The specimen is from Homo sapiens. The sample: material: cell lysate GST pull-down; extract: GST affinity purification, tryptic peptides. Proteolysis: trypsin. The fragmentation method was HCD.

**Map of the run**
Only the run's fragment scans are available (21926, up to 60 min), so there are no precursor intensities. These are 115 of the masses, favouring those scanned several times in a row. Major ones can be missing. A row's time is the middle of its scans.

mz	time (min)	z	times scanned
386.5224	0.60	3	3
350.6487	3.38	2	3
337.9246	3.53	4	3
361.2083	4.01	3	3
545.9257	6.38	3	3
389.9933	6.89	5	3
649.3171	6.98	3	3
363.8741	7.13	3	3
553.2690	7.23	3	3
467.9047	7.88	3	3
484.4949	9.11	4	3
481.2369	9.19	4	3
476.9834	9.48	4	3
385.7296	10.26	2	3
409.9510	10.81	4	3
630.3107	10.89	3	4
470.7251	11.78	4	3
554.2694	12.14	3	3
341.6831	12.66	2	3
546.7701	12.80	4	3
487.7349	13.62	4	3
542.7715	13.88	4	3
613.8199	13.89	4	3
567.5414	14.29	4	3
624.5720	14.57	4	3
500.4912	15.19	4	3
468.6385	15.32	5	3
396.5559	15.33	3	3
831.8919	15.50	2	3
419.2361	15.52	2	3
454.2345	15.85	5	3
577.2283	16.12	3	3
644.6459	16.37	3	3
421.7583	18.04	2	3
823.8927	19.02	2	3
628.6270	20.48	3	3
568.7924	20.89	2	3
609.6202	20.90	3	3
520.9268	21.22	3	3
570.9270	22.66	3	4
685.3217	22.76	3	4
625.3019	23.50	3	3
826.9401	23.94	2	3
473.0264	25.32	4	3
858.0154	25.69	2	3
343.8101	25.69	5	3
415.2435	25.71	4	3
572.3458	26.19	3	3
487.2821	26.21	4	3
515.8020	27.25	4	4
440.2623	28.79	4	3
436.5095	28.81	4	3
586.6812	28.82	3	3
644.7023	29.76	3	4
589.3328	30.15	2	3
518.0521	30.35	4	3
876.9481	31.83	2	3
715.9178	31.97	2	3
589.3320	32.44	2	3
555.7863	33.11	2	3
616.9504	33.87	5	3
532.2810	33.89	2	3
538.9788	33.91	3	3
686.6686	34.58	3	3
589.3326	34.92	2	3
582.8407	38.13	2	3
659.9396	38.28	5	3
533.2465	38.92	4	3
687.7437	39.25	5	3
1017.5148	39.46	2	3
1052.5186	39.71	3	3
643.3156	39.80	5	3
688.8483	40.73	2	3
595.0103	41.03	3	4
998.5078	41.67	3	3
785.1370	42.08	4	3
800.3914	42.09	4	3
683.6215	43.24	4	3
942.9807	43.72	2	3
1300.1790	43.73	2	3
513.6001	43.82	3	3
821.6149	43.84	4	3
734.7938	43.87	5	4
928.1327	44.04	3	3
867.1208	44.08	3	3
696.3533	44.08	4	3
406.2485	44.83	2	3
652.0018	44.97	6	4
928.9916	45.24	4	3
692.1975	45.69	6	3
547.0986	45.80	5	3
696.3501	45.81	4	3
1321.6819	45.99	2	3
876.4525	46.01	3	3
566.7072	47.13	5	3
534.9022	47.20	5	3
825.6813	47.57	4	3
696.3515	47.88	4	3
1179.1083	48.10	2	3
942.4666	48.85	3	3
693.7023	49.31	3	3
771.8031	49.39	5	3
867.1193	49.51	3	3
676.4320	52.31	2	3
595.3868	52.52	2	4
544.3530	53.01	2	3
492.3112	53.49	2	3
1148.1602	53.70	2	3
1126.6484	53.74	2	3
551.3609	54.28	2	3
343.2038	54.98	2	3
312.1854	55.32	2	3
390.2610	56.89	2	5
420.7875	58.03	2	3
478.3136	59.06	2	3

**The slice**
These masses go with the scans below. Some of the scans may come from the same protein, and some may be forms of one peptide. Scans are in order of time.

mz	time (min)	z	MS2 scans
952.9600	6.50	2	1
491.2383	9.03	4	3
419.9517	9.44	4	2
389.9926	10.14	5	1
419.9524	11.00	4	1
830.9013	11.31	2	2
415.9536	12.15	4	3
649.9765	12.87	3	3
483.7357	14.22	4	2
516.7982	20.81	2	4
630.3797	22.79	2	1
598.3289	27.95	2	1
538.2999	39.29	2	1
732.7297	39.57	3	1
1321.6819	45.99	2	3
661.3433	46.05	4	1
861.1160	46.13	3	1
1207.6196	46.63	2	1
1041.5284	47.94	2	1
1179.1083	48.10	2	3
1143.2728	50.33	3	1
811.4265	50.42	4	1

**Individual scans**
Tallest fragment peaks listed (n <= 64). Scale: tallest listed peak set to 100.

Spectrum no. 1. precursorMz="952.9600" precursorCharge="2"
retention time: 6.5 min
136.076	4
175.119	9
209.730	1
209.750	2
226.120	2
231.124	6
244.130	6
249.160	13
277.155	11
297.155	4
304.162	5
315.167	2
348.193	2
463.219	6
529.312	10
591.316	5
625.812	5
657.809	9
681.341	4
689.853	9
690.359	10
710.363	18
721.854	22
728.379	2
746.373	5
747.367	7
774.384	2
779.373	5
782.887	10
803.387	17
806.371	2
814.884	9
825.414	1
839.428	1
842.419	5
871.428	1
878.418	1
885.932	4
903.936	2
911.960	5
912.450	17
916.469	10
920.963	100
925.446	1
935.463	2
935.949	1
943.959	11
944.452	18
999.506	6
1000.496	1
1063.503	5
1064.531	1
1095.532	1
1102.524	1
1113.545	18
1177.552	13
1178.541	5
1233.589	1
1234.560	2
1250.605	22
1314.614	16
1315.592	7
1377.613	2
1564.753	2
Ion assignments: y1 +R at 175.12, y2 +E at 304.16, y4 +PK at 529.31, y6 +GC(+57.02) at 746.37, y7 +G at 803.39, y8 +L at 916.47, y9 +M(+15.99) at 1063.50, y10 +N at 1177.55, y11 +H at 1314.61, y11²⁺ at 657.81, y12²⁺ +K at 721.85, y13²⁺ +D at 779.37, y14²⁺ +A at 814.88, y15²⁺ +I at 871.43, b2 +YI at 277.16, b3 +A at 348.19, b4 +D at 463.22, b5 +K at 591.32, b6 +H at 728.38, b7 +N at 842.42, y9-CH4SO at 999.51, y10-CH4SO at 1113.55, y11-CH4SO at 1250.61, y11-CH4SO²⁺ at 625.81, y12-CH4SO²⁺ at 689.85, y13-CH4SO²⁺ at 747.37, y14-CH4SO²⁺ at 782.89, y14-NH3²⁺ at 806.37, y15-CH4SO²⁺ at 839.43, b6-H2O at 710.36, a2 at 249.16, parent-CH4SO²⁺ at 920.96, parent-H2O²⁺ at 943.96, parent-NH3²⁺ at 944.45, int. DK at 244.13, int. ADK at 315.17, imm. Y at 136.08, y12-CH4SO²⁺ 13C at 690.36
Proposed sequence: YIADKHNM(+15.99)LGGC(+57.02)PKER [confident, 99%]
Protein: Glutathione S-transferase class-mu 26 kDa isozyme (P08515, Schistosoma japonicum)

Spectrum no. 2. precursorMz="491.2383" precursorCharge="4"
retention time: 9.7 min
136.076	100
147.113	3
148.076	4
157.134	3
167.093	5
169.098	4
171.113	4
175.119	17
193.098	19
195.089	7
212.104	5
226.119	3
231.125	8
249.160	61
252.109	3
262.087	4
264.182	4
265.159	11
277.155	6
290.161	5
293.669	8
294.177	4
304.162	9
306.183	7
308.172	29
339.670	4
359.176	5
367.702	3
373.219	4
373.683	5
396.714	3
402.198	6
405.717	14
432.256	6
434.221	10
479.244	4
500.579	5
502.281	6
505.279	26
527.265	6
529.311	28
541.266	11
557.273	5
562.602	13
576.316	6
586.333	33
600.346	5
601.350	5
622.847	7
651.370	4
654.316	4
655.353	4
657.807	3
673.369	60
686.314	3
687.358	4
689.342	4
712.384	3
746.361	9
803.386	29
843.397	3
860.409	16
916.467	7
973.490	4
Ion assignments: y1 +R at 175.12, y2 +E at 304.16, y3 +K at 432.26, y4 +P at 529.31, y4²⁺ at 265.16, y5 +C(+57.02) at 689.34, y6 +G at 746.36, y6²⁺ at 373.68, y7 +G at 803.39, y7²⁺ at 402.20, y8 +L at 916.47, y11²⁺ +HNM(+15.99) at 657.81, y12³⁺ +K(+57.02) at 500.58, y14²⁺ +AD at 843.40, y14³⁺ at 562.60, b2 +YI at 277.16, a2 at 249.16, int. LG at 171.11, int. HN at 252.11, int. NM(+15.99) at 262.09, imm. Y at 136.08
Proposed sequence: YIADK(+57.02)HNM(+15.99)LGGC(+57.02)PKER [unlikely, 35%]; YIAD(+57.02)KHNM(+15.99)LGGC(+57.02)PKER [unlikely, 20%]; YIADKH(+57.02)NM(+15.99)LGGC(+57.02)PKER [unlikely, 15%]
Protein: Glutathione S-transferase class-mu 26 kDa isozyme (P08515, Schistosoma japonicum), if the peptide is right

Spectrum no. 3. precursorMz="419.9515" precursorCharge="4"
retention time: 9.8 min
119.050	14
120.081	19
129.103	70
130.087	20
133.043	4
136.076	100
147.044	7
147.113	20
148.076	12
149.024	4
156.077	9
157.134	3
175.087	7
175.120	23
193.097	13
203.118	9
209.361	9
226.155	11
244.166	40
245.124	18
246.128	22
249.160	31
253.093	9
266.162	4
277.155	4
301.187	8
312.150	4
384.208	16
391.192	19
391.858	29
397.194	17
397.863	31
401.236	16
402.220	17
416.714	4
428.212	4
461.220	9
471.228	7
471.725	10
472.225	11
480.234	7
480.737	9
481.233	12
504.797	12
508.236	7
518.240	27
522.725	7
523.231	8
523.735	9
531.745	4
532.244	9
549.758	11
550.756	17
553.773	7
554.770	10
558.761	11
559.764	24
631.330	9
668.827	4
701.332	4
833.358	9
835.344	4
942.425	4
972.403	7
Ion assignments: y1 +K at 147.11, y2 +P at 244.17, y4 +GC(+57.02) at 461.22, y5 +G at 518.24, y6 +L at 631.33, y1-H2O at 129.10, y1-NH3 at 130.09, y2-H2O at 226.16, a1 at 193.10, imm. C(cam) at 133.04, imm. Y at 136.08
Proposed sequence: (+57.02)-YIADKHNM(+15.99)LGGC(+57.02)PK [unlikely, 15%]; YIADK(+57.02)HNM(+15.99)LGGC(+57.02)PK [unlikely, 10%]; YIADKH(+57.02)NM(+15.99)LGGC(+57.02)PK [unlikely, 10%]; YIAD(+57.02)KHNM(+15.99)LGGC(+57.02)PK [unlikely, 5%]
Protein: Glutathione S-transferase class-mu 26 kDa isozyme (P08515, Schistosoma japonicum), if the peptide is right

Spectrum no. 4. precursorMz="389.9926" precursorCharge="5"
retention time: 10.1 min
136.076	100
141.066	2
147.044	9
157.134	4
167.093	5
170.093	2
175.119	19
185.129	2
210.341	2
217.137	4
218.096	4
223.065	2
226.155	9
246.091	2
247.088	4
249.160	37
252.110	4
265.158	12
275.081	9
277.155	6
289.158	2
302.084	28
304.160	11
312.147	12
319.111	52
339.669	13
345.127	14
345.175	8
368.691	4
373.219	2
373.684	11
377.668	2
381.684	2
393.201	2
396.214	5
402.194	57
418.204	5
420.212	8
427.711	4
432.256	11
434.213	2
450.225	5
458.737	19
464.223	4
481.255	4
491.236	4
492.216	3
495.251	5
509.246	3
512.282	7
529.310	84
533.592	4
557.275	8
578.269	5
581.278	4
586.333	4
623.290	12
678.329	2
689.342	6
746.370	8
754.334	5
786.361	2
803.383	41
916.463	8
Ion assignments: y1 +R at 175.12, y2 +E at 304.16, y3 +K at 432.26, y4 +P at 529.31, y4²⁺ at 265.16, y5 +C(+57.02) at 689.34, y5²⁺ at 345.18, y6 +G at 746.37, y6²⁺ at 373.68, y7 +G at 803.38, y7²⁺ at 402.19, y8 +L at 916.46, y8²⁺ at 458.74, y10²⁺ +NM at 581.28, y11²⁺ +H(+57.02) at 678.33, y12³⁺ +K at 495.25, y13³⁺ +D at 533.59, y14³⁺ +A at 557.28, b2 +YI at 277.16, b6²⁺ at 393.20, b7²⁺ +N at 450.23, y4-NH3 at 512.28, y7-NH3 at 786.36, a2 at 249.16, int. IA-CO at 157.13, int. IA at 185.13, int. NM-CO at 218.10, int. PK at 226.16, int. NM at 246.09, int. GGC(+57.02) at 275.08, int. ADKH(+57.02) at 509.25, imm. Y at 136.08
Proposed sequence: YIADKH(+57.02)NMLGGC(+57.02)PKER [unlikely, 35%]; YIADK(+57.02)HNMLGGC(+57.02)PKER [unlikely, 20%]; YIAD(+57.02)KHNMLGGC(+57.02)PKER [unlikely, 10%]; (+57.02)-YIADKHNMLGGC(+57.02)PKER [unlikely, 10%]
Protein: Glutathione S-transferase class-mu 26 kDa isozyme (P08515, Schistosoma japonicum), if the peptide is right

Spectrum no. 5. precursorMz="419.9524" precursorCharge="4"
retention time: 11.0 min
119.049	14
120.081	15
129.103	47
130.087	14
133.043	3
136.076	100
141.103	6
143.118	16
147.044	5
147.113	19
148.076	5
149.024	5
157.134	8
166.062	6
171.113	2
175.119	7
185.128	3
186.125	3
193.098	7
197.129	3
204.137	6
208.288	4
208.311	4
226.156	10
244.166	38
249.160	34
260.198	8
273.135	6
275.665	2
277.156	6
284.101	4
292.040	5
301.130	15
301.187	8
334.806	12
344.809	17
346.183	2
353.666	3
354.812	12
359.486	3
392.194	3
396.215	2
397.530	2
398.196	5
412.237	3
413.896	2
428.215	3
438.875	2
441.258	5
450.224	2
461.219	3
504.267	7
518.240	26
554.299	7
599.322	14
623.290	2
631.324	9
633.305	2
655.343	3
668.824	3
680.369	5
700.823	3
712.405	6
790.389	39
Ion assignments: y1 +K at 147.11, y2 +P at 244.17, y4 +GC(+57.02) at 461.22, y5 +G at 518.24, y6 +L at 631.32, y12²⁺ at 700.82, b2 +YI at 277.16, b7²⁺ at 450.22, y1-H2O at 129.10, y1-NH3 at 130.09, y2-H2O at 226.16, y12-CH4SO²⁺ at 668.82, a2 at 249.16, imm. C(cam) at 133.04, imm. Y at 136.08
Proposed sequence: YIADK(+57.02)HNM(+15.99)LGGC(+57.02)PK [unlikely, 25%]; YIADKH(+57.02)NM(+15.99)LGGC(+57.02)PK [unlikely, 25%]; YIAD(+57.02)KHNM(+15.99)LGGC(+57.02)PK [unlikely, 15%]; (+57.02)-YIADKHNM(+15.99)LGGC(+57.02)PK [unlikely, 5%]
Protein: Glutathione S-transferase class-mu 26 kDa isozyme (P08515, Schistosoma japonicum), if the peptide is right

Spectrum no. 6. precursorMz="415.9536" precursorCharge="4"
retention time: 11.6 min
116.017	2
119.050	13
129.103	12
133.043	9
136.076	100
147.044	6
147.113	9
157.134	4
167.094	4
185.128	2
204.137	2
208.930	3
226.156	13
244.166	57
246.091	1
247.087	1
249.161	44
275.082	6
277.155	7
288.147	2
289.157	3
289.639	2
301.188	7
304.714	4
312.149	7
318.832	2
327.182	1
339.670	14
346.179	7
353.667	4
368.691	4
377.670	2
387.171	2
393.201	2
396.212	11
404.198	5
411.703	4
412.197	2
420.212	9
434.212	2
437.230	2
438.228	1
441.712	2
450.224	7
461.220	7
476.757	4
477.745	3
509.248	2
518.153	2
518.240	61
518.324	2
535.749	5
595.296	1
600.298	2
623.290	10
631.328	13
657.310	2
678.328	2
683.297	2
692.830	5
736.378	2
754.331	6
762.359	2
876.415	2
Compared with scan 1, the neutral mass is about 244.12 Da lighter. Shared peaks include scan 1's b2. Moved by the same mass, divided by the ion's charge: scan 1's y11²⁺ to 535.75 (y9²⁺ here), y13²⁺ to 657.31 (y11²⁺ here), y14²⁺ to 692.83 (y12²⁺ here).
Ion assignments: y1 +K at 147.11, y2 +P at 244.17, y3 +C(+57.02) at 404.20, y4 +G at 461.22, y5 +G at 518.24, y6 +L at 631.33, y7 +M at 762.36, y8 +N at 876.42, y9²⁺ +H(+57.02) at 535.75, y11²⁺ +DK at 657.31, y12²⁺ +A at 692.83, b2 +YI at 277.16, b6²⁺ at 393.20, b7²⁺ +N at 450.22, y1-H2O at 129.10, y2-H2O at 226.16, y3-NH3 at 387.17, b7-NH3²⁺ at 441.71, a2 at 249.16, int. IA-CO at 157.13, int. IA at 185.13, int. NM at 246.09, int. GGC(+57.02) at 275.08, int. KH(+57.02)N at 437.23, int. ADKH(+57.02) at 509.25, imm. C(cam) at 133.04, imm. Y at 136.08
Proposed sequence: YIADKH(+57.02)NMLGGC(+57.02)PK [possible, 60%]; YIADK(+57.02)HNMLGGC(+57.02)PK [unlikely, 5%]
Protein: Glutathione S-transferase class-mu 26 kDa isozyme (P08515, Schistosoma japonicum), if the peptide is right

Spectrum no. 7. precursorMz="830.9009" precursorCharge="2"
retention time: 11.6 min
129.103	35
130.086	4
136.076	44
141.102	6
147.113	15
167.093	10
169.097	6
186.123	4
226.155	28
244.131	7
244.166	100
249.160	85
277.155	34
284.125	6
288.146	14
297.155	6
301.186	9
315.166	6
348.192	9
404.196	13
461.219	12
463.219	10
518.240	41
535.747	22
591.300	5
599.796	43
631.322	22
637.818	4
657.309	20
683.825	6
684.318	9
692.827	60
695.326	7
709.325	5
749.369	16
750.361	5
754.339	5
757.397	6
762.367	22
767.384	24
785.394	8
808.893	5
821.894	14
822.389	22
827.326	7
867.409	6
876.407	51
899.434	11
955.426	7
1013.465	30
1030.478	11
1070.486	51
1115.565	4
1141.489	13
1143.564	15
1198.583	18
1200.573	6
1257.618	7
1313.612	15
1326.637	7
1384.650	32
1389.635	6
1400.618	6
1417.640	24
Ion assignments: no assignments
Proposed sequence: no reliable match

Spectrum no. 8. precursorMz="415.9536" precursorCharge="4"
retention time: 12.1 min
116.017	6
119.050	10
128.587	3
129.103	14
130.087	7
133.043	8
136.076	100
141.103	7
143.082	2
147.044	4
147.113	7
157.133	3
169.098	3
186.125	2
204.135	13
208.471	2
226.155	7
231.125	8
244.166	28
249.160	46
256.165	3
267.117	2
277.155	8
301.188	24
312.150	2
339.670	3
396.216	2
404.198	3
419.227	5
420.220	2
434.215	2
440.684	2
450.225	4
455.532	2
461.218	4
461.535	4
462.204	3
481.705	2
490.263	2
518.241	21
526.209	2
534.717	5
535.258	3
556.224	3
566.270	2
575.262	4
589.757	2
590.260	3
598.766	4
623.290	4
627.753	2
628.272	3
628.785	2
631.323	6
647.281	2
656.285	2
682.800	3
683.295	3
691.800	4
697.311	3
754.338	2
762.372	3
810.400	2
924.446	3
Ion assignments: y1 +K at 147.11, y2 +P at 244.17, y3 +C(+57.02) at 404.20, y4 +G at 461.22, y5 +G at 518.24, y6 +L at 631.32, y7 +M at 762.37, b2 +YI at 277.16, b7²⁺ at 450.23, y1-H2O at 129.10, y1-NH3 at 130.09, y2-H2O at 226.16, a2 at 249.16, imm. C(cam) at 133.04, imm. Y at 136.08
Proposed sequence: YIADK(+57.02)HNMLGGC(+57.02)PK [unlikely, 25%]; YIADKH(+57.02)NMLGGC(+57.02)PK [unlikely, 25%]; YIAD(+57.02)KHNMLGGC(+57.02)PK [unlikely, 15%]; (+57.02)-YIADKHNMLGGC(+57.02)PK [unlikely, 10%]
Protein: Glutathione S-transferase class-mu 26 kDa isozyme (P08515, Schistosoma japonicum), if the peptide is right

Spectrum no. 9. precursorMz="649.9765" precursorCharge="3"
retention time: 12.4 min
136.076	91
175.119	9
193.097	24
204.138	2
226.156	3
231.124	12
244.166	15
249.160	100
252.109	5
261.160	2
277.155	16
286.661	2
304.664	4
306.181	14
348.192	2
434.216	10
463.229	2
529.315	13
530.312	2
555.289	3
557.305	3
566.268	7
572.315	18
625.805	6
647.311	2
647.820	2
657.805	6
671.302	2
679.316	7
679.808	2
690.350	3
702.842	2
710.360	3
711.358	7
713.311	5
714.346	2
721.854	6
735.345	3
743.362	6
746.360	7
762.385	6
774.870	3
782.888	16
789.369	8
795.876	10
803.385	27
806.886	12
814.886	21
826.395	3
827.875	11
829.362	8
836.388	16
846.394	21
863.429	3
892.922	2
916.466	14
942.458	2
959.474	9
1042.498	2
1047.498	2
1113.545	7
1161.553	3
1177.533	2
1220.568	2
Compared with scan 1, this peptide measures about 43.00 Da heavier. The peaks in common include scan 1's b2, b3 and y1. Shifted by that mass: that scan's y4 to 572.32, y6 to 789.37, y7 to 846.39, y8 to 959.47, y10 to 1220.57.
Ion assignments: y1 +R at 175.12, y4 +PK(+43.01)E at 572.32, y4²⁺ at 286.66, y6 +GC(+57.02) at 789.37, y7 +G at 846.39, y8 +L at 959.47, y10 +NM(+15.99) at 1220.57, y11²⁺ +H at 679.32, y12²⁺ +K at 743.36, y14²⁺ +AD at 836.39, y15²⁺ +I at 892.92, b2 +YI at 277.16, b3 +A at 348.19, y4-NH3 at 555.29, y5-H2O at 714.35, y7-NH3 at 829.36, y8-NH3 at 942.46, y11-CH4SO²⁺ at 647.31, y14-NH3²⁺ at 827.88, b6-H2O at 710.36, b6-NH3 at 711.36, b12-H2O²⁺ at 679.81, a2 at 249.16, int. HN at 252.11, imm. Y at 136.08
Proposed sequence: YIADKHNM(+15.99)LGGC(+57.02)PK(+43.01)ER [probable, 90%]
Protein: Glutathione S-transferase class-mu 26 kDa isozyme (P08515, Schistosoma japonicum)

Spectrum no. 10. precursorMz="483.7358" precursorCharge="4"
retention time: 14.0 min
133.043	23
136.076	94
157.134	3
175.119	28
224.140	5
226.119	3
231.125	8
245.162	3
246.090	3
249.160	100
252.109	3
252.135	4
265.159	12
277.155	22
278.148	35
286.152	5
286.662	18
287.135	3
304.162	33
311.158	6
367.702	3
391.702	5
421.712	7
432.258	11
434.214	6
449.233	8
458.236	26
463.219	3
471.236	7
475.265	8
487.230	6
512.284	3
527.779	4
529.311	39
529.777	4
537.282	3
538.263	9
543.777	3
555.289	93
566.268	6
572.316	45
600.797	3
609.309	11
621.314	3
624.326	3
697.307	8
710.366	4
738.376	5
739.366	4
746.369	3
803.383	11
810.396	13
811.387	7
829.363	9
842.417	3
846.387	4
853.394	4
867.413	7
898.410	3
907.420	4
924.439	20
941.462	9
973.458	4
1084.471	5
Against scan 9, this peptide measures about 15.99 Da lighter. Recurring here: that scan's b2, y1, y4, y4²⁺ and y7.
Ion assignments: y1 +R at 175.12, y2 +E at 304.16, y3 +K(+43.01) at 475.27, y4 +P at 572.32, y4²⁺ at 286.66, y7 +GGC(+57.02) at 846.39, b2 +YI at 277.16, b4 +AD at 463.22, b7 +KHN at 842.42, b7²⁺ at 421.71, b8 +M at 973.46, b8²⁺ at 487.23, b9²⁺ +L at 543.78, b11²⁺ +GG at 600.80, y2-H2O at 286.15, y2-NH3 at 287.14, y3-NH3 at 458.24, y4-NH3 at 555.29, y4-NH3²⁺ at 278.15, y7-NH3 at 829.36, y8-H2O at 941.46, y8-H2O²⁺ at 471.24, b6-H2O at 710.37, a2 at 249.16, int. NM at 246.09, int. HN at 252.11, imm. C(cam) at 133.04, imm. Y at 136.08
Proposed sequence: YIADKHNMLGGC(+57.02)PK(+43.01)ER [probable, 90%]
Protein: Glutathione S-transferase class-mu 26 kDa isozyme (P08515, Schistosoma japonicum)

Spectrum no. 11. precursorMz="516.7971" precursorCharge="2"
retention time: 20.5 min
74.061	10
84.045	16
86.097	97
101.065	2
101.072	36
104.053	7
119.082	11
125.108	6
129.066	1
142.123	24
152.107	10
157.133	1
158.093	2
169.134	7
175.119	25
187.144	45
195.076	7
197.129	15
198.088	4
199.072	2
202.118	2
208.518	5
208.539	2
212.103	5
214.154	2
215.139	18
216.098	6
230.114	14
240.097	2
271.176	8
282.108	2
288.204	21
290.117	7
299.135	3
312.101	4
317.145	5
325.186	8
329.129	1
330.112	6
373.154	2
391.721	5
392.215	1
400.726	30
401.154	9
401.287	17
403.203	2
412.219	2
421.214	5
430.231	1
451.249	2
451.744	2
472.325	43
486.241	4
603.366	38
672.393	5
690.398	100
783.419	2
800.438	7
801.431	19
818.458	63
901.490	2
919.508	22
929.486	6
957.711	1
Ion assignments: y1 +R at 175.12, y2 +I at 288.20, y3 +I at 401.29, y4 +A at 472.33, y5 +M at 603.37, y6 +S at 690.40, y7 +Q at 818.46, y8 +T at 919.51, b2 +LT at 215.14, b4 +QS at 430.23, y1-NH3 at 158.09, y2-NH3 at 271.18, y6-H2O at 672.39, y7-NH3 at 801.43, y7-H2O²⁺ at 400.73, y8-H2O at 901.49, y8-H2O²⁺ at 451.25, y8-NH3²⁺ at 451.74, b2-H2O at 197.13, b3-H2O at 325.19, b4-H2O at 412.22, a2 at 187.14, int. QS-H2O at 198.09, int. TQ-CO at 202.12, int. TQ-H2O at 212.10, int. QS at 216.10, int. TQ at 230.11, int. SMA at 290.12, int. TQS-H2O at 299.14, int. TQS at 317.15, int. SMAI at 403.20, imm. T at 74.06, imm. Q-NH3 at 84.05, imm. L/I at 86.10, imm. Q at 101.07, imm. M at 104.05
Proposed sequence: LTQSMAIIR [confident, 99%]
Protein: Glutathione S-transferase class-mu 26 kDa isozyme (P08515, Schistosoma japonicum)

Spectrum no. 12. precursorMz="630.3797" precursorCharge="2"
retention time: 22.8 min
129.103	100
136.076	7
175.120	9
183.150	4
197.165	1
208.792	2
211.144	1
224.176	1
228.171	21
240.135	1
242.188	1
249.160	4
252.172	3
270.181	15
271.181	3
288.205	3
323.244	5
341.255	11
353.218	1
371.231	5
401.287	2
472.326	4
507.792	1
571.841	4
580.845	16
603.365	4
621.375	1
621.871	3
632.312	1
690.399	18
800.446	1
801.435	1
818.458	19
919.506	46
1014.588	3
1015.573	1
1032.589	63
Against scan 11, the neutral mass is about 227.17 Da heavier. The peaks in common include that scan's y1, y2, y3, y4, y5, y6, y7 and y8.
Ion assignments: y1 +R at 175.12, y2 +I at 288.21, y3 +I at 401.29, y4 +A at 472.33, y5 +M at 603.37, y6 +S at 690.40, y7 +Q at 818.46, y8 +T at 919.51, y9 +L at 1032.59, y10²⁺ +K at 580.85, b2 +VK at 228.17, b3 +L at 341.26, y2-NH3 at 271.18, y7-H2O at 800.45, y7-NH3 at 801.44, y9-H2O at 1014.59, y9-NH3 at 1015.57, y9-H2O²⁺ at 507.79, y10-H2O²⁺ at 571.84, b2-NH3 at 211.14, b3-H2O at 323.24, parent-H2O²⁺ at 621.38, parent-NH3²⁺ at 621.87, int. KL at 242.19
Proposed sequence: VKLTQSMAIIR [confident, 99%]
Protein: Glutathione S-transferase class-mu 26 kDa isozyme (P08515, Schistosoma japonicum)

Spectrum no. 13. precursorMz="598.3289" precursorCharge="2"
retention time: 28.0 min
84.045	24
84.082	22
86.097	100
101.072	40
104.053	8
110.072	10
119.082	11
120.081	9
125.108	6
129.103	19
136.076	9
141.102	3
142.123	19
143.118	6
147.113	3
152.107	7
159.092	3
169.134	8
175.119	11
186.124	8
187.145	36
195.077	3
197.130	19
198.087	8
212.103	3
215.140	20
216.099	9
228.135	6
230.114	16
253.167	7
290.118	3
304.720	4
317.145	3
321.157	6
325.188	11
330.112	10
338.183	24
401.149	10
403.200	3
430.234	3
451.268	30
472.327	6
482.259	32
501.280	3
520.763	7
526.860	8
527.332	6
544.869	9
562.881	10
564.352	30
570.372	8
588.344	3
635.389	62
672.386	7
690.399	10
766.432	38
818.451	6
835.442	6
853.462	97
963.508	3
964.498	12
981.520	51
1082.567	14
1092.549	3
Compared with scan 11, the neutral mass is about 163.06 Da heavier. Recurring here: that scan's b2 and b4. Moved by the same mass: that scan's y1 to 338.18 (y2 here), y2 to 451.27 (y3 here), y3 to 564.35 (y4 here), y4 to 635.39 (y5 here), y5 to 766.43 (y6 here).
Ion assignments: y2 +RY at 338.18, y3 +I at 451.27, y4 +I at 564.35, y5 +A at 635.39, y6 +M at 766.43, y7 +S at 853.46, y8 +Q at 981.52, y9 +T at 1082.57, b2 +LT at 215.14, b4 +QS at 430.23, y2-NH3 at 321.16, y8-H2O at 963.51, y8-NH3 at 964.50, y8-H2O²⁺ at 482.26, b2-H2O at 197.13, b3-H2O at 325.19, a2 at 187.15, int. QS-H2O at 198.09, int. TQ-H2O at 212.10, int. QS at 216.10, int. TQ at 230.11, int. SMA at 290.12, int. TQS at 317.15, int. SMAI at 403.20, imm. Q-NH3 at 84.05, imm. L/I at 86.10, imm. Q at 101.07, imm. M at 104.05, imm. Y at 136.08
Proposed sequence: LTQSMAIIRY [confident, 99%]
Protein: Glutathione S-transferase class-mu 26 kDa isozyme (P08515, Schistosoma japonicum)

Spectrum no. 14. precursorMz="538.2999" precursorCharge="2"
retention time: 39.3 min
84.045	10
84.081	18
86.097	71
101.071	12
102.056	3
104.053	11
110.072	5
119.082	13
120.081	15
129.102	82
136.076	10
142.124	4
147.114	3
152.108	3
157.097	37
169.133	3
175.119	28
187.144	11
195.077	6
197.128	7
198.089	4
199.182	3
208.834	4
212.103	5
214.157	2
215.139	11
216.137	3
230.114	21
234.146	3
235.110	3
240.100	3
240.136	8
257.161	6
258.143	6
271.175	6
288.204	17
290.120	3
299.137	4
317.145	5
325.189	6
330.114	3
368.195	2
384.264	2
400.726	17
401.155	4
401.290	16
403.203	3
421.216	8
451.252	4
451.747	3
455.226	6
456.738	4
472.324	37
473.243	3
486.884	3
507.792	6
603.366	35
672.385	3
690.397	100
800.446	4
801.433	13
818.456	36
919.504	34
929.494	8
Relative to scan 11, the neutral mass is about 43.01 Da heavier. Recurring here: that scan's y1, y2, y3, y4, y5, y6, y7 and y8. Shifted by that mass: scan 11's b2 to 258.14.
Ion assignments: y1 +R at 175.12, y2 +I at 288.20, y3 +I at 401.29, y4 +A at 472.32, y5 +M at 603.37, y6 +S at 690.40, y7 +Q at 818.46, y8 +T at 919.50, b1 +(+43.01)-L at 157.10, b2 +T at 258.14, y2-NH3 at 271.18, y3-NH3 at 384.26, y6-H2O at 672.39, y7-H2O at 800.45, y7-NH3 at 801.43, y7-H2O²⁺ at 400.73, y8-H2O²⁺ at 451.25, y8-NH3²⁺ at 451.75, b2-H2O at 240.14, b3-H2O at 368.20, b4-H2O at 455.23, a1 at 129.10, int. TQ-H2O at 212.10, int. TQ at 230.11, int. SMA at 290.12, int. TQS-H2O at 299.14, int. TQS at 317.15, int. SMAI at 403.20, imm. Q-NH3 at 84.05, imm. L/I at 86.10, imm. Q at 101.07, imm. M at 104.05
Proposed sequence: (+43.01)-LTQSMAIIR [probable, 90%]
Protein: Glutathione S-transferase class-mu 26 kDa isozyme (P08515, Schistosoma japonicum)

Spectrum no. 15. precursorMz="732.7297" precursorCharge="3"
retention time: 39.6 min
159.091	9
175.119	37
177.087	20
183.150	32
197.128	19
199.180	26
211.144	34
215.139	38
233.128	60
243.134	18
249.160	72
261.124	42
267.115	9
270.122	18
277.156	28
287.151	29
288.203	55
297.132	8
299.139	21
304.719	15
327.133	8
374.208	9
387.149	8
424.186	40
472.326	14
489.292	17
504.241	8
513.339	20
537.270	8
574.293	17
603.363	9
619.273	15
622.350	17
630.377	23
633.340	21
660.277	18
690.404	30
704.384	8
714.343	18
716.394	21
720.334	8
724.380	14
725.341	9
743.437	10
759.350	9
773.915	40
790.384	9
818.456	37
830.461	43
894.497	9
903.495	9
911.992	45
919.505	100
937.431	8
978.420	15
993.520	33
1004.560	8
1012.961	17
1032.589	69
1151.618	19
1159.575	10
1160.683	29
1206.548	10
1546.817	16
Relative to scan 12, this peptide measures about 936.42 Da heavier. Shared peaks include that scan's y1, y2, y4, y5, y6, y7, y8 and y9.
Ion assignments: y1 +R at 175.12, y2 +I at 288.20, y4 +AI at 472.33, y5 +M at 603.36, y6 +S at 690.40, y7 +Q at 818.46, y8 +T at 919.51, y9 +L at 1032.59, y10 +K at 1160.68, y11²⁺ +V at 630.38, y13²⁺ +GD at 716.39, y14 +D at 1546.82, y14²⁺ at 773.92, y15²⁺ +I at 830.46, y16²⁺ +Y at 911.99, y17²⁺ +Y at 993.52, b2 +LP at 211.14, b3 +Y at 374.21, b4 +Y at 537.27, b8 at 937.43, b10-NH3²⁺ at 574.29, a2 at 183.15, int. LT-H2O at 197.13, int. LT at 215.14, int. PY-CO at 233.13, int. YI-CO at 249.16, int. PY at 261.12, int. YI at 277.16, int. YY-CO at 299.14, int. YY at 327.13, int. DGDV at 387.15, int. PYY at 424.19
Proposed sequence: LPYYIDGDVKLTQSMAIIR [confident, 99%]
Protein: Glutathione S-transferase class-mu 26 kDa isozyme (P08515, Schistosoma japonicum)

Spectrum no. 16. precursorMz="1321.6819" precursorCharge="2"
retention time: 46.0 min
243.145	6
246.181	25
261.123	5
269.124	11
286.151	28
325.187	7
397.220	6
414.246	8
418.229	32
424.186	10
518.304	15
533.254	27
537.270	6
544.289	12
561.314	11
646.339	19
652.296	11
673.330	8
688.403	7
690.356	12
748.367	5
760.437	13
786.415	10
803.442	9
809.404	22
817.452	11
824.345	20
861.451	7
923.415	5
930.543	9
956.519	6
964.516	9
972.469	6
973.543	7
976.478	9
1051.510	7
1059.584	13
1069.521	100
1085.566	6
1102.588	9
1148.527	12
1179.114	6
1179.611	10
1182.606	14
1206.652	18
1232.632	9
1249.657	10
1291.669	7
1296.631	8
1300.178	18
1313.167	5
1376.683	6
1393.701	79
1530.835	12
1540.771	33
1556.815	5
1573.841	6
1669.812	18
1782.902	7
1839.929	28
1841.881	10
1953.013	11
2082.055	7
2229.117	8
Ion assignments: y2 +VK at 246.18, y4 +GD at 418.23, y5 +D at 533.25, y6 +I at 646.34, y7 +Y at 809.40, y8 +Y at 972.47, y9 +P at 1069.52, y10 +L at 1182.61, y12 +PN at 1393.70, y13 +F at 1540.77, y14 +E at 1669.81, y15 +L at 1782.90, y16 +G at 1839.93, y17 +L at 1953.01, y18 +E at 2082.06, y19 +F at 2229.12, y20²⁺ +K at 1179.11, b2 +NK(+43.01) at 286.15, b3 +K at 414.25, b4 +F at 561.31, b5 +E at 690.36, b6 +L at 803.44, b8 +GL at 973.54, b9 +E at 1102.59, b10 +F at 1249.66, b13 +PNL at 1573.84, y9-H2O at 1051.51, y12-NH3 at 1376.68, b2-NH3 at 269.12, b3-NH3 at 397.22, b4-NH3 at 544.29, b5-NH3 at 673.33, b6-NH3 at 786.42, b8-NH3 at 956.52, b9-NH3 at 1085.57, b10-NH3 at 1232.63, b13-NH3 at 1556.82, parent-NH3²⁺ at 1313.17, int. PY at 261.12, int. PNL at 325.19, int. PYY at 424.19, int. LPYY at 537.27, int. PYYID at 652.30, int. PNLPYY at 748.37, y20²⁺ 13C at 1179.61
Proposed sequence: NK(+43.01)KFELGLEFPNLPYYIDGDVK [likely, 70%]; (+43.01)-NKKFELGLEFPNLPYYIDGDVK [unlikely, 20%]
Protein: Glutathione S-transferase class-mu 26 kDa isozyme (P08515, Schistosoma japonicum)

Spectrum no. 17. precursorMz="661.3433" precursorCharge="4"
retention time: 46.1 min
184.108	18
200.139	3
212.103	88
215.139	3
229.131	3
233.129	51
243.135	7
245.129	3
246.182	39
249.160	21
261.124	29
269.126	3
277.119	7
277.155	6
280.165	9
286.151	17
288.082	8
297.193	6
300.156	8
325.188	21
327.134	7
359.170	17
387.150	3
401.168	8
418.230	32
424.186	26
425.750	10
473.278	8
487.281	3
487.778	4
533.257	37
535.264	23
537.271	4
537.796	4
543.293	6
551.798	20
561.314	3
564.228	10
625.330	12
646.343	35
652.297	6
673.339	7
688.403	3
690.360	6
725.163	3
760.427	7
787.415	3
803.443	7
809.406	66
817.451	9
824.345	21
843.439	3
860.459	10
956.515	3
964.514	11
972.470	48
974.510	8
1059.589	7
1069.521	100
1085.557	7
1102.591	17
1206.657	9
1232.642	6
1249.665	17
Ion assignments: y2 +VK at 246.18, y4 +GD at 418.23, y5 +D at 533.26, y6 +I at 646.34, y7 +Y at 809.41, y8 +Y at 972.47, y9 +P at 1069.52, y9²⁺ at 535.26, y21³⁺ at 843.44, b2 +NK(+43.01) at 286.15, b4 +KF at 561.31, b5 +E at 690.36, b6 +L at 803.44, b7 +G at 860.46, b8²⁺ +L at 487.28, b8³⁺ at 325.19, b9 +E at 1102.59, b9²⁺ at 551.80, b10 +F at 1249.67, b10²⁺ at 625.33, b2-NH3 at 269.13, b8-NH3 at 956.52, b9-NH3 at 1085.56, b10-NH3 at 1232.64, int. PN-CO at 184.11, int. PN at 212.10, int. EL-CO at 215.14, int. PY-CO at 233.13, int. EL at 243.14, int. FP at 245.13, int. YI-CO at 249.16, int. PY at 261.12, int. FE at 277.12, int. YI at 277.16, int. DGD at 288.08, int. ELG at 300.16, int. YY at 327.13, int. FPN at 359.17, int. DGDV at 387.15, int. IDGD at 401.17, int. PYY at 424.19, int. LPYY at 537.27, int. PYYID at 652.30, b8²⁺ 13C at 487.78
Proposed sequence: NK(+43.01)KFELGLEFPNLPYYIDGDVK [likely, 70%]; (+43.01)-NKKFELGLEFPNLPYYIDGDVK [unlikely, 15%]
Protein: Glutathione S-transferase class-mu 26 kDa isozyme (P08515, Schistosoma japonicum)

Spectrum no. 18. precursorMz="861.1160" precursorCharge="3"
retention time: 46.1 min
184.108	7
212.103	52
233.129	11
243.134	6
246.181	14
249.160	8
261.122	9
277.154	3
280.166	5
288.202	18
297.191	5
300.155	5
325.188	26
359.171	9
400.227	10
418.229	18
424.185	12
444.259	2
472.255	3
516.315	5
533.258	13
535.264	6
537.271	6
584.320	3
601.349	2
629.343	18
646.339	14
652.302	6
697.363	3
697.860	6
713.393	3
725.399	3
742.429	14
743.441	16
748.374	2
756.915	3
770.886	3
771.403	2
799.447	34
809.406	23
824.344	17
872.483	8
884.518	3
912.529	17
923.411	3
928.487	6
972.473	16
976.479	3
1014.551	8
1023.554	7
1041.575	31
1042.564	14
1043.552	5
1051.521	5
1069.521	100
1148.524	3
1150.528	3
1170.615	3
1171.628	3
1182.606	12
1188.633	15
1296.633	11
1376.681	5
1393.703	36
Ion assignments: no assignments
Proposed sequence: unknown

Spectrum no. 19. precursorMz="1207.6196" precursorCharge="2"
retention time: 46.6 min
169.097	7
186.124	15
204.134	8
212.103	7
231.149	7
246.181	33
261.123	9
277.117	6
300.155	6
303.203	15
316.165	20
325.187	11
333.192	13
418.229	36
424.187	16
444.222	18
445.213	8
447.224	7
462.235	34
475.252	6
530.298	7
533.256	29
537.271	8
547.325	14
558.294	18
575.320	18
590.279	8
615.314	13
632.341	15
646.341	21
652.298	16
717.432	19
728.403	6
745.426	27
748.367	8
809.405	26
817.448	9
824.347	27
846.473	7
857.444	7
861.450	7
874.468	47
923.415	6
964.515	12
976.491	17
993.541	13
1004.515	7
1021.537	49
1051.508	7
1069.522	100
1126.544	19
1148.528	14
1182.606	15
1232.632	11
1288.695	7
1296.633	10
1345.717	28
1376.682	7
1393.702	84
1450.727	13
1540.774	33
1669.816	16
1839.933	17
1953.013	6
Ion assignments: y2 +VK at 246.18, y4 +GD at 418.23, y5 +D at 533.26, y6 +I at 646.34, y7 +Y at 809.41, y9 +PY at 1069.52, y10 +L at 1182.61, y12 +PN at 1393.70, y13 +F at 1540.77, y14 +E at 1669.82, y16 +GL at 1839.93, y17 +L at 1953.01, b1 +(+57.02)-K at 186.12, b2 +F at 333.19, b3 +E at 462.24, b4 +L at 575.32, b5 +G at 632.34, b6 +L at 745.43, b7 +E at 874.47, b8 +F at 1021.54, b10 +PN at 1232.63, b11 +L at 1345.72, y9-H2O at 1051.51, y12-NH3 at 1376.68, b2-NH3 at 316.17, b3-H2O at 444.22, b3-NH3 at 445.21, b4-NH3 at 558.29, b5-NH3 at 615.31, b6-NH3 at 728.40, b7-NH3 at 857.44, b8-NH3 at 1004.52, a4 at 547.33, a6 at 717.43, a7 at 846.47, a8 at 993.54, int. PN at 212.10, int. PY at 261.12, int. FE at 277.12, int. ELG at 300.16, int. PNL at 325.19, int. PYY at 424.19, int. FELG at 447.22, int. LPYY at 537.27, int. PYYID at 652.30, int. PNLPYY at 748.37
Proposed sequence: (+57.02)-KFELGLEFPNLPYYIDGDVK [probable, 90%]
Protein: Glutathione S-transferase class-mu 26 kDa isozyme (P08515, Schistosoma japonicum)

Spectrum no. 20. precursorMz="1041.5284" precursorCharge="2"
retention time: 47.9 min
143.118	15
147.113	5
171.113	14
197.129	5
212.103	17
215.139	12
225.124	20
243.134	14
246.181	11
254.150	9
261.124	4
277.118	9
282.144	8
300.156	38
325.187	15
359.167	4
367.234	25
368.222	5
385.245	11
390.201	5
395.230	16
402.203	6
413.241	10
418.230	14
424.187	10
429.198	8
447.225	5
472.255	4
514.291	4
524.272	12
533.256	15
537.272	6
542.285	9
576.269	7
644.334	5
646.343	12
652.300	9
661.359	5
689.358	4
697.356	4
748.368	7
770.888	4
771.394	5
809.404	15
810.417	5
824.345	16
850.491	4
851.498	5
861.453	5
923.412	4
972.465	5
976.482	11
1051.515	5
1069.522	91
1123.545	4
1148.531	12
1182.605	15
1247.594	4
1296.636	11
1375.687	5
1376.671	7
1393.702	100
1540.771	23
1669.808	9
Compared with scan 19, the neutral mass is about 332.18 Da lighter. The peaks in common include scan 19's y5, y6, y7, y9, y10, y12, y13 and y14. Moved by the same mass: that scan's b4 to 243.13 (b2 here), b5 to 300.16 (b3 here), b6 to 413.24 (b4 here), b7 to 542.29 (b5 here).
Ion assignments: y1 +K at 147.11, y2 +V at 246.18, y4 +GD at 418.23, y5 +D at 533.26, y6 +I at 646.34, y7 +Y at 809.40, y8 +Y at 972.47, y9 +P at 1069.52, y10 +L at 1182.61, y12 +PN at 1393.70, y12²⁺ at 697.36, y13 +F at 1540.77, y13²⁺ at 770.89, y14 +E at 1669.81, b2 +EL at 243.13, b3 +G at 300.16, b4 +L at 413.24, b5 +E at 542.29, y9-H2O at 1051.52, y12-H2O at 1375.69, y12-NH3 at 1376.67, b2-H2O at 225.12, b3-H2O at 282.14, b4-H2O at 395.23, b5-H2O at 524.27, a2 at 215.14, a4 at 385.25, a5 at 514.29, int. LG-CO at 143.12, int. LG at 171.11, int. PN at 212.10, int. PY at 261.12, int. EF at 277.12, int. PNL at 325.19, int. LEF at 390.20, int. PYY at 424.19, int. GLEF at 447.23, int. FPNL at 472.26, int. LPYY at 537.27, int. PYYID at 652.30, int. PNLPYY at 748.37, y13²⁺ 13C at 771.39
Proposed sequence: ELGLEFPNLPYYIDGDVK [confident, 99%]
Protein: Glutathione S-transferase class-mu 26 kDa isozyme (P08515, Schistosoma japonicum)

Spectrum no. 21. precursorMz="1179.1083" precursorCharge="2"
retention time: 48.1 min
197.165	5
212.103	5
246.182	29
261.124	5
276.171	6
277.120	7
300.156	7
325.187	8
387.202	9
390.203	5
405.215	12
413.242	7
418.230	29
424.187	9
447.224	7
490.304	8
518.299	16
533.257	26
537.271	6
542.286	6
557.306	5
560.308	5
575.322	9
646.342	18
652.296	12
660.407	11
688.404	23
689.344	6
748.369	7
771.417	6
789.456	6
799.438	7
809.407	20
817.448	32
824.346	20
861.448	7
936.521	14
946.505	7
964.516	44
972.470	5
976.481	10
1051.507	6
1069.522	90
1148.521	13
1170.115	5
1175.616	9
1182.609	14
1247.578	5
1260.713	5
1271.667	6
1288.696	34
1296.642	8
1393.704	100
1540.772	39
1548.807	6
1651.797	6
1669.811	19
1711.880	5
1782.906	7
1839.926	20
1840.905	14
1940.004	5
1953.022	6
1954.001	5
Relative to scan 19, this peptide measures about 57.02 Da lighter. The peaks in common include scan 19's y7, y9, y10, y12, y13, y14, y16 and y17. Moved by the same mass: that scan's b2 to 276.17, b3 to 405.22, b4 to 518.30, b5 to 575.32, b6 to 688.40.
Ion assignments: y2 +VK at 246.18, y4 +GD at 418.23, y5 +D at 533.26, y6 +I at 646.34, y7 +Y at 809.41, y8 +Y at 972.47, y9 +P at 1069.52, y10 +L at 1182.61, y11 +N at 1296.64, y12 +P at 1393.70, y13 +F at 1540.77, y14 +E at 1669.81, y15 +L at 1782.91, y16 +G at 1839.93, y17 +L at 1953.02, b2 +KF at 276.17, b3 +E at 405.22, b4 +L at 518.30, b5 +G at 575.32, b6 +L at 688.40, b7 +E at 817.45, b8 +F at 964.52, b10 +PN at 1175.62, b11 +L at 1288.70, b13 +PY at 1548.81, b14 +Y at 1711.88, b16 +ID at 1940.00, y9-H2O at 1051.51, y14-H2O at 1651.80, b3-H2O at 387.20, b5-H2O at 557.31, b7-H2O at 799.44, b8-H2O at 946.51, b11-NH3 at 1271.67, a4 at 490.30, a6 at 660.41, a7 at 789.46, a8 at 936.52, parent-H2O²⁺ at 1170.12, int. PN at 212.10, int. PY at 261.12, int. FE at 277.12, int. ELG at 300.16, int. PNL at 325.19, int. FEL at 390.20, int. ELGL at 413.24, int. PYY at 424.19, int. FELG at 447.22, int. LPYY at 537.27, int. PYYID at 652.30, int. PNLPYY at 748.37
Proposed sequence: KFELGLEFPNLPYYIDGDVK [confident, 99%]
Protein: Glutathione S-transferase class-mu 26 kDa isozyme (P08515, Schistosoma japonicum)

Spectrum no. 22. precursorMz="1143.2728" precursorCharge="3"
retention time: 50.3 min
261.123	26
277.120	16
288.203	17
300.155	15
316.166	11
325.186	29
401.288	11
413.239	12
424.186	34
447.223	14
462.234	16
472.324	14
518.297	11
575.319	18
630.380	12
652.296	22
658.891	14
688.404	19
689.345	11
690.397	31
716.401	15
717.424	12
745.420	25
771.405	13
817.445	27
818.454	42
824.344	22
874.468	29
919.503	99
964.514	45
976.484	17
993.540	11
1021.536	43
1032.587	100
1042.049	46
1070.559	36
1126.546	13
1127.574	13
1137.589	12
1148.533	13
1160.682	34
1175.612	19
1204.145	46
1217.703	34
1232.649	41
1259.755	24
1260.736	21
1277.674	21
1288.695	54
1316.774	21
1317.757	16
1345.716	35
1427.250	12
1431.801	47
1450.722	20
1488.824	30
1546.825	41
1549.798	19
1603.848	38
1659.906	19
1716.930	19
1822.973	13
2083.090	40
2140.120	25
Relative to scan 19, the neutral mass is about 1013.57 Da heavier. Shared peaks include that scan's b3, b4, b6, b7, b8 and b11. Moved by the same mass: scan 19's y2 to 1259.76 (y11 here), y4 to 1431.80 (y13 here), y5 to 1546.83 (y14 here), y6 to 1659.91 (y15 here), y7 to 1822.97 (y16 here).
Ion assignments: y2 +IR at 288.20, y3 +I at 401.29, y4 +A at 472.32, y6 +SM at 690.40, y7 +Q at 818.45, y8 +T at 919.50, y9 +L at 1032.59, y10 +K at 1160.68, y11 +V at 1259.76, y11²⁺ at 630.38, y13 +GD at 1431.80, y13²⁺ at 716.40, y14 +D at 1546.83, y15 +I at 1659.91, y16 +Y at 1822.97, y18 +PY at 2083.09, y18²⁺ at 1042.05, y21²⁺ +PNL at 1204.15, y22²⁺ +F at 1277.67, y25²⁺ +GLE at 1427.25, b3 +(+57.02)-KFE at 462.23, b4 +L at 575.32, b6 +GL at 745.42, b7 +E at 874.47, b8 +F at 1021.54, b11 +PNL at 1345.72, b2-NH3 at 316.17, a8 at 993.54, parent-NH3³⁺ at 1137.59, int. PY at 261.12, int. FE at 277.12, int. ELG at 300.16, int. PNL at 325.19, int. ELGL at 413.24, int. PYY at 424.19, int. FELG at 447.22, int. PYYID at 652.30
Proposed sequence: (+57.02)-KFELGLEFPNLPYYIDGDVKLTQSMAIIR [possible, 50%]; K(+57.02)FELGLEFPNLPYYIDGDVKLTQSMAIIR [unlikely, 20%]
Protein: Glutathione S-transferase class-mu 26 kDa isozyme (P08515, Schistosoma japonicum), if the peptide is right

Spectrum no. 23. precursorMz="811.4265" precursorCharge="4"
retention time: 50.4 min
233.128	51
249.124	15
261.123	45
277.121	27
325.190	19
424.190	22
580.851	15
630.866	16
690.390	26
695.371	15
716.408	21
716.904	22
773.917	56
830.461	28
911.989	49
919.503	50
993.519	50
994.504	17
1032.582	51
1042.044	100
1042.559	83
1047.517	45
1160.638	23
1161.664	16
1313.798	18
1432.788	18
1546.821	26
Against scan 15, this peptide measures about 1046.51 Da heavier. Recurring here: that scan's y8, y9, y13²⁺, y14, y14²⁺, y15²⁺, y16²⁺ and y17²⁺.
Ion assignments: y6 at 690.39, y8 +TQ at 919.50, y9 +L at 1032.58, y10²⁺ +K at 580.85, y13²⁺ +GDV at 716.41, y14 +D at 1546.82, y14²⁺ at 773.92, y15²⁺ +I at 830.46, y16²⁺ +Y at 911.99, y17²⁺ +Y at 993.52, y18²⁺ +P at 1042.04, b2 +FE at 277.12, b9 at 1047.52, a2 at 249.12, int. PY-CO at 233.13, int. PY at 261.12, int. PYY at 424.19, y13²⁺ 13C at 716.90
Proposed sequence: FELGLEFPNLPYYIDGDVKLTQSMAIIR [probable, 90%]
Protein: Glutathione S-transferase class-mu 26 kDa isozyme (P08515, Schistosoma japonicum)

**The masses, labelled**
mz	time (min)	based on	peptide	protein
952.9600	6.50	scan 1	YIADKHNM(+15.99)LGGC(+57.02)PKER	Glutathione S-transferase class-mu 26 kDa isozyme (P08515)
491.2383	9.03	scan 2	YIADK(+57.02)HNM(+15.99)LGGC(+57.02)PKER (only a guess)	Glutathione S-transferase class-mu 26 kDa isozyme (P08515), if the peptide is right
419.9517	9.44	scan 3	(+57.02)-YIADKHNM(+15.99)LGGC(+57.02)PK (only a guess)	Glutathione S-transferase class-mu 26 kDa isozyme (P08515), if the peptide is right
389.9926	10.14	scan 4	YIADKH(+57.02)NMLGGC(+57.02)PKER (only a guess)	Glutathione S-transferase class-mu 26 kDa isozyme (P08515), if the peptide is right
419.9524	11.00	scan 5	YIADK(+57.02)HNM(+15.99)LGGC(+57.02)PK (only a guess)	Glutathione S-transferase class-mu 26 kDa isozyme (P08515), if the peptide is right
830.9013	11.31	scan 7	unassigned	-
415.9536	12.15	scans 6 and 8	YIADKH(+57.02)NMLGGC(+57.02)PK (uncertain)	Glutathione S-transferase class-mu 26 kDa isozyme (P08515), if the peptide is right
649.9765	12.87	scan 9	YIADKHNM(+15.99)LGGC(+57.02)PK(+43.01)ER	Glutathione S-transferase class-mu 26 kDa isozyme (P08515)
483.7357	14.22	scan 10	YIADKHNMLGGC(+57.02)PK(+43.01)ER	Glutathione S-transferase class-mu 26 kDa isozyme (P08515)
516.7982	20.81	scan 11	LTQSMAIIR	Glutathione S-transferase class-mu 26 kDa isozyme (P08515)
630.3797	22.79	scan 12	VKLTQSMAIIR	Glutathione S-transferase class-mu 26 kDa isozyme (P08515)
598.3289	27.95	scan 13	LTQSMAIIRY	Glutathione S-transferase class-mu 26 kDa isozyme (P08515)
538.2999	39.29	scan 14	(+43.01)-LTQSMAIIR	Glutathione S-transferase class-mu 26 kDa isozyme (P08515)
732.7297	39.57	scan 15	LPYYIDGDVKLTQSMAIIR	Glutathione S-transferase class-mu 26 kDa isozyme (P08515)
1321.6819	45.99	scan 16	NK(+43.01)KFELGLEFPNLPYYIDGDVK (site uncertain)	Glutathione S-transferase class-mu 26 kDa isozyme (P08515)
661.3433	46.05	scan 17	NK(+43.01)KFELGLEFPNLPYYIDGDVK (site uncertain)	Glutathione S-transferase class-mu 26 kDa isozyme (P08515)
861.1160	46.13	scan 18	unassigned	-
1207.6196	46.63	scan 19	(+57.02)-KFELGLEFPNLPYYIDGDVK	Glutathione S-transferase class-mu 26 kDa isozyme (P08515)
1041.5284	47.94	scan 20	ELGLEFPNLPYYIDGDVK	Glutathione S-transferase class-mu 26 kDa isozyme (P08515)
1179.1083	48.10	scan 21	KFELGLEFPNLPYYIDGDVK	Glutathione S-transferase class-mu 26 kDa isozyme (P08515)
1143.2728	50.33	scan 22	(+57.02)-KFELGLEFPNLPYYIDGDVKLTQSMAIIR (uncertain)	Glutathione S-transferase class-mu 26 kDa isozyme (P08515), if the peptide is right
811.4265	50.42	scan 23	FELGLEFPNLPYYIDGDVKLTQSMAIIR	Glutathione S-transferase class-mu 26 kDa isozyme (P08515)

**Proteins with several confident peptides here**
- Scans 1, 9, 10, 11, 12, 13, 14, 15, 16, 17, 19, 20, 21 and 23: 9 peptides of Glutathione S-transferase class-mu 26 kDa isozyme (P08515, Schistosoma japonicum). These scans cover residues 43-89 of its 218 residues. Scans 2, 3, 4, 5, 6, 8 and 22 may belong here too.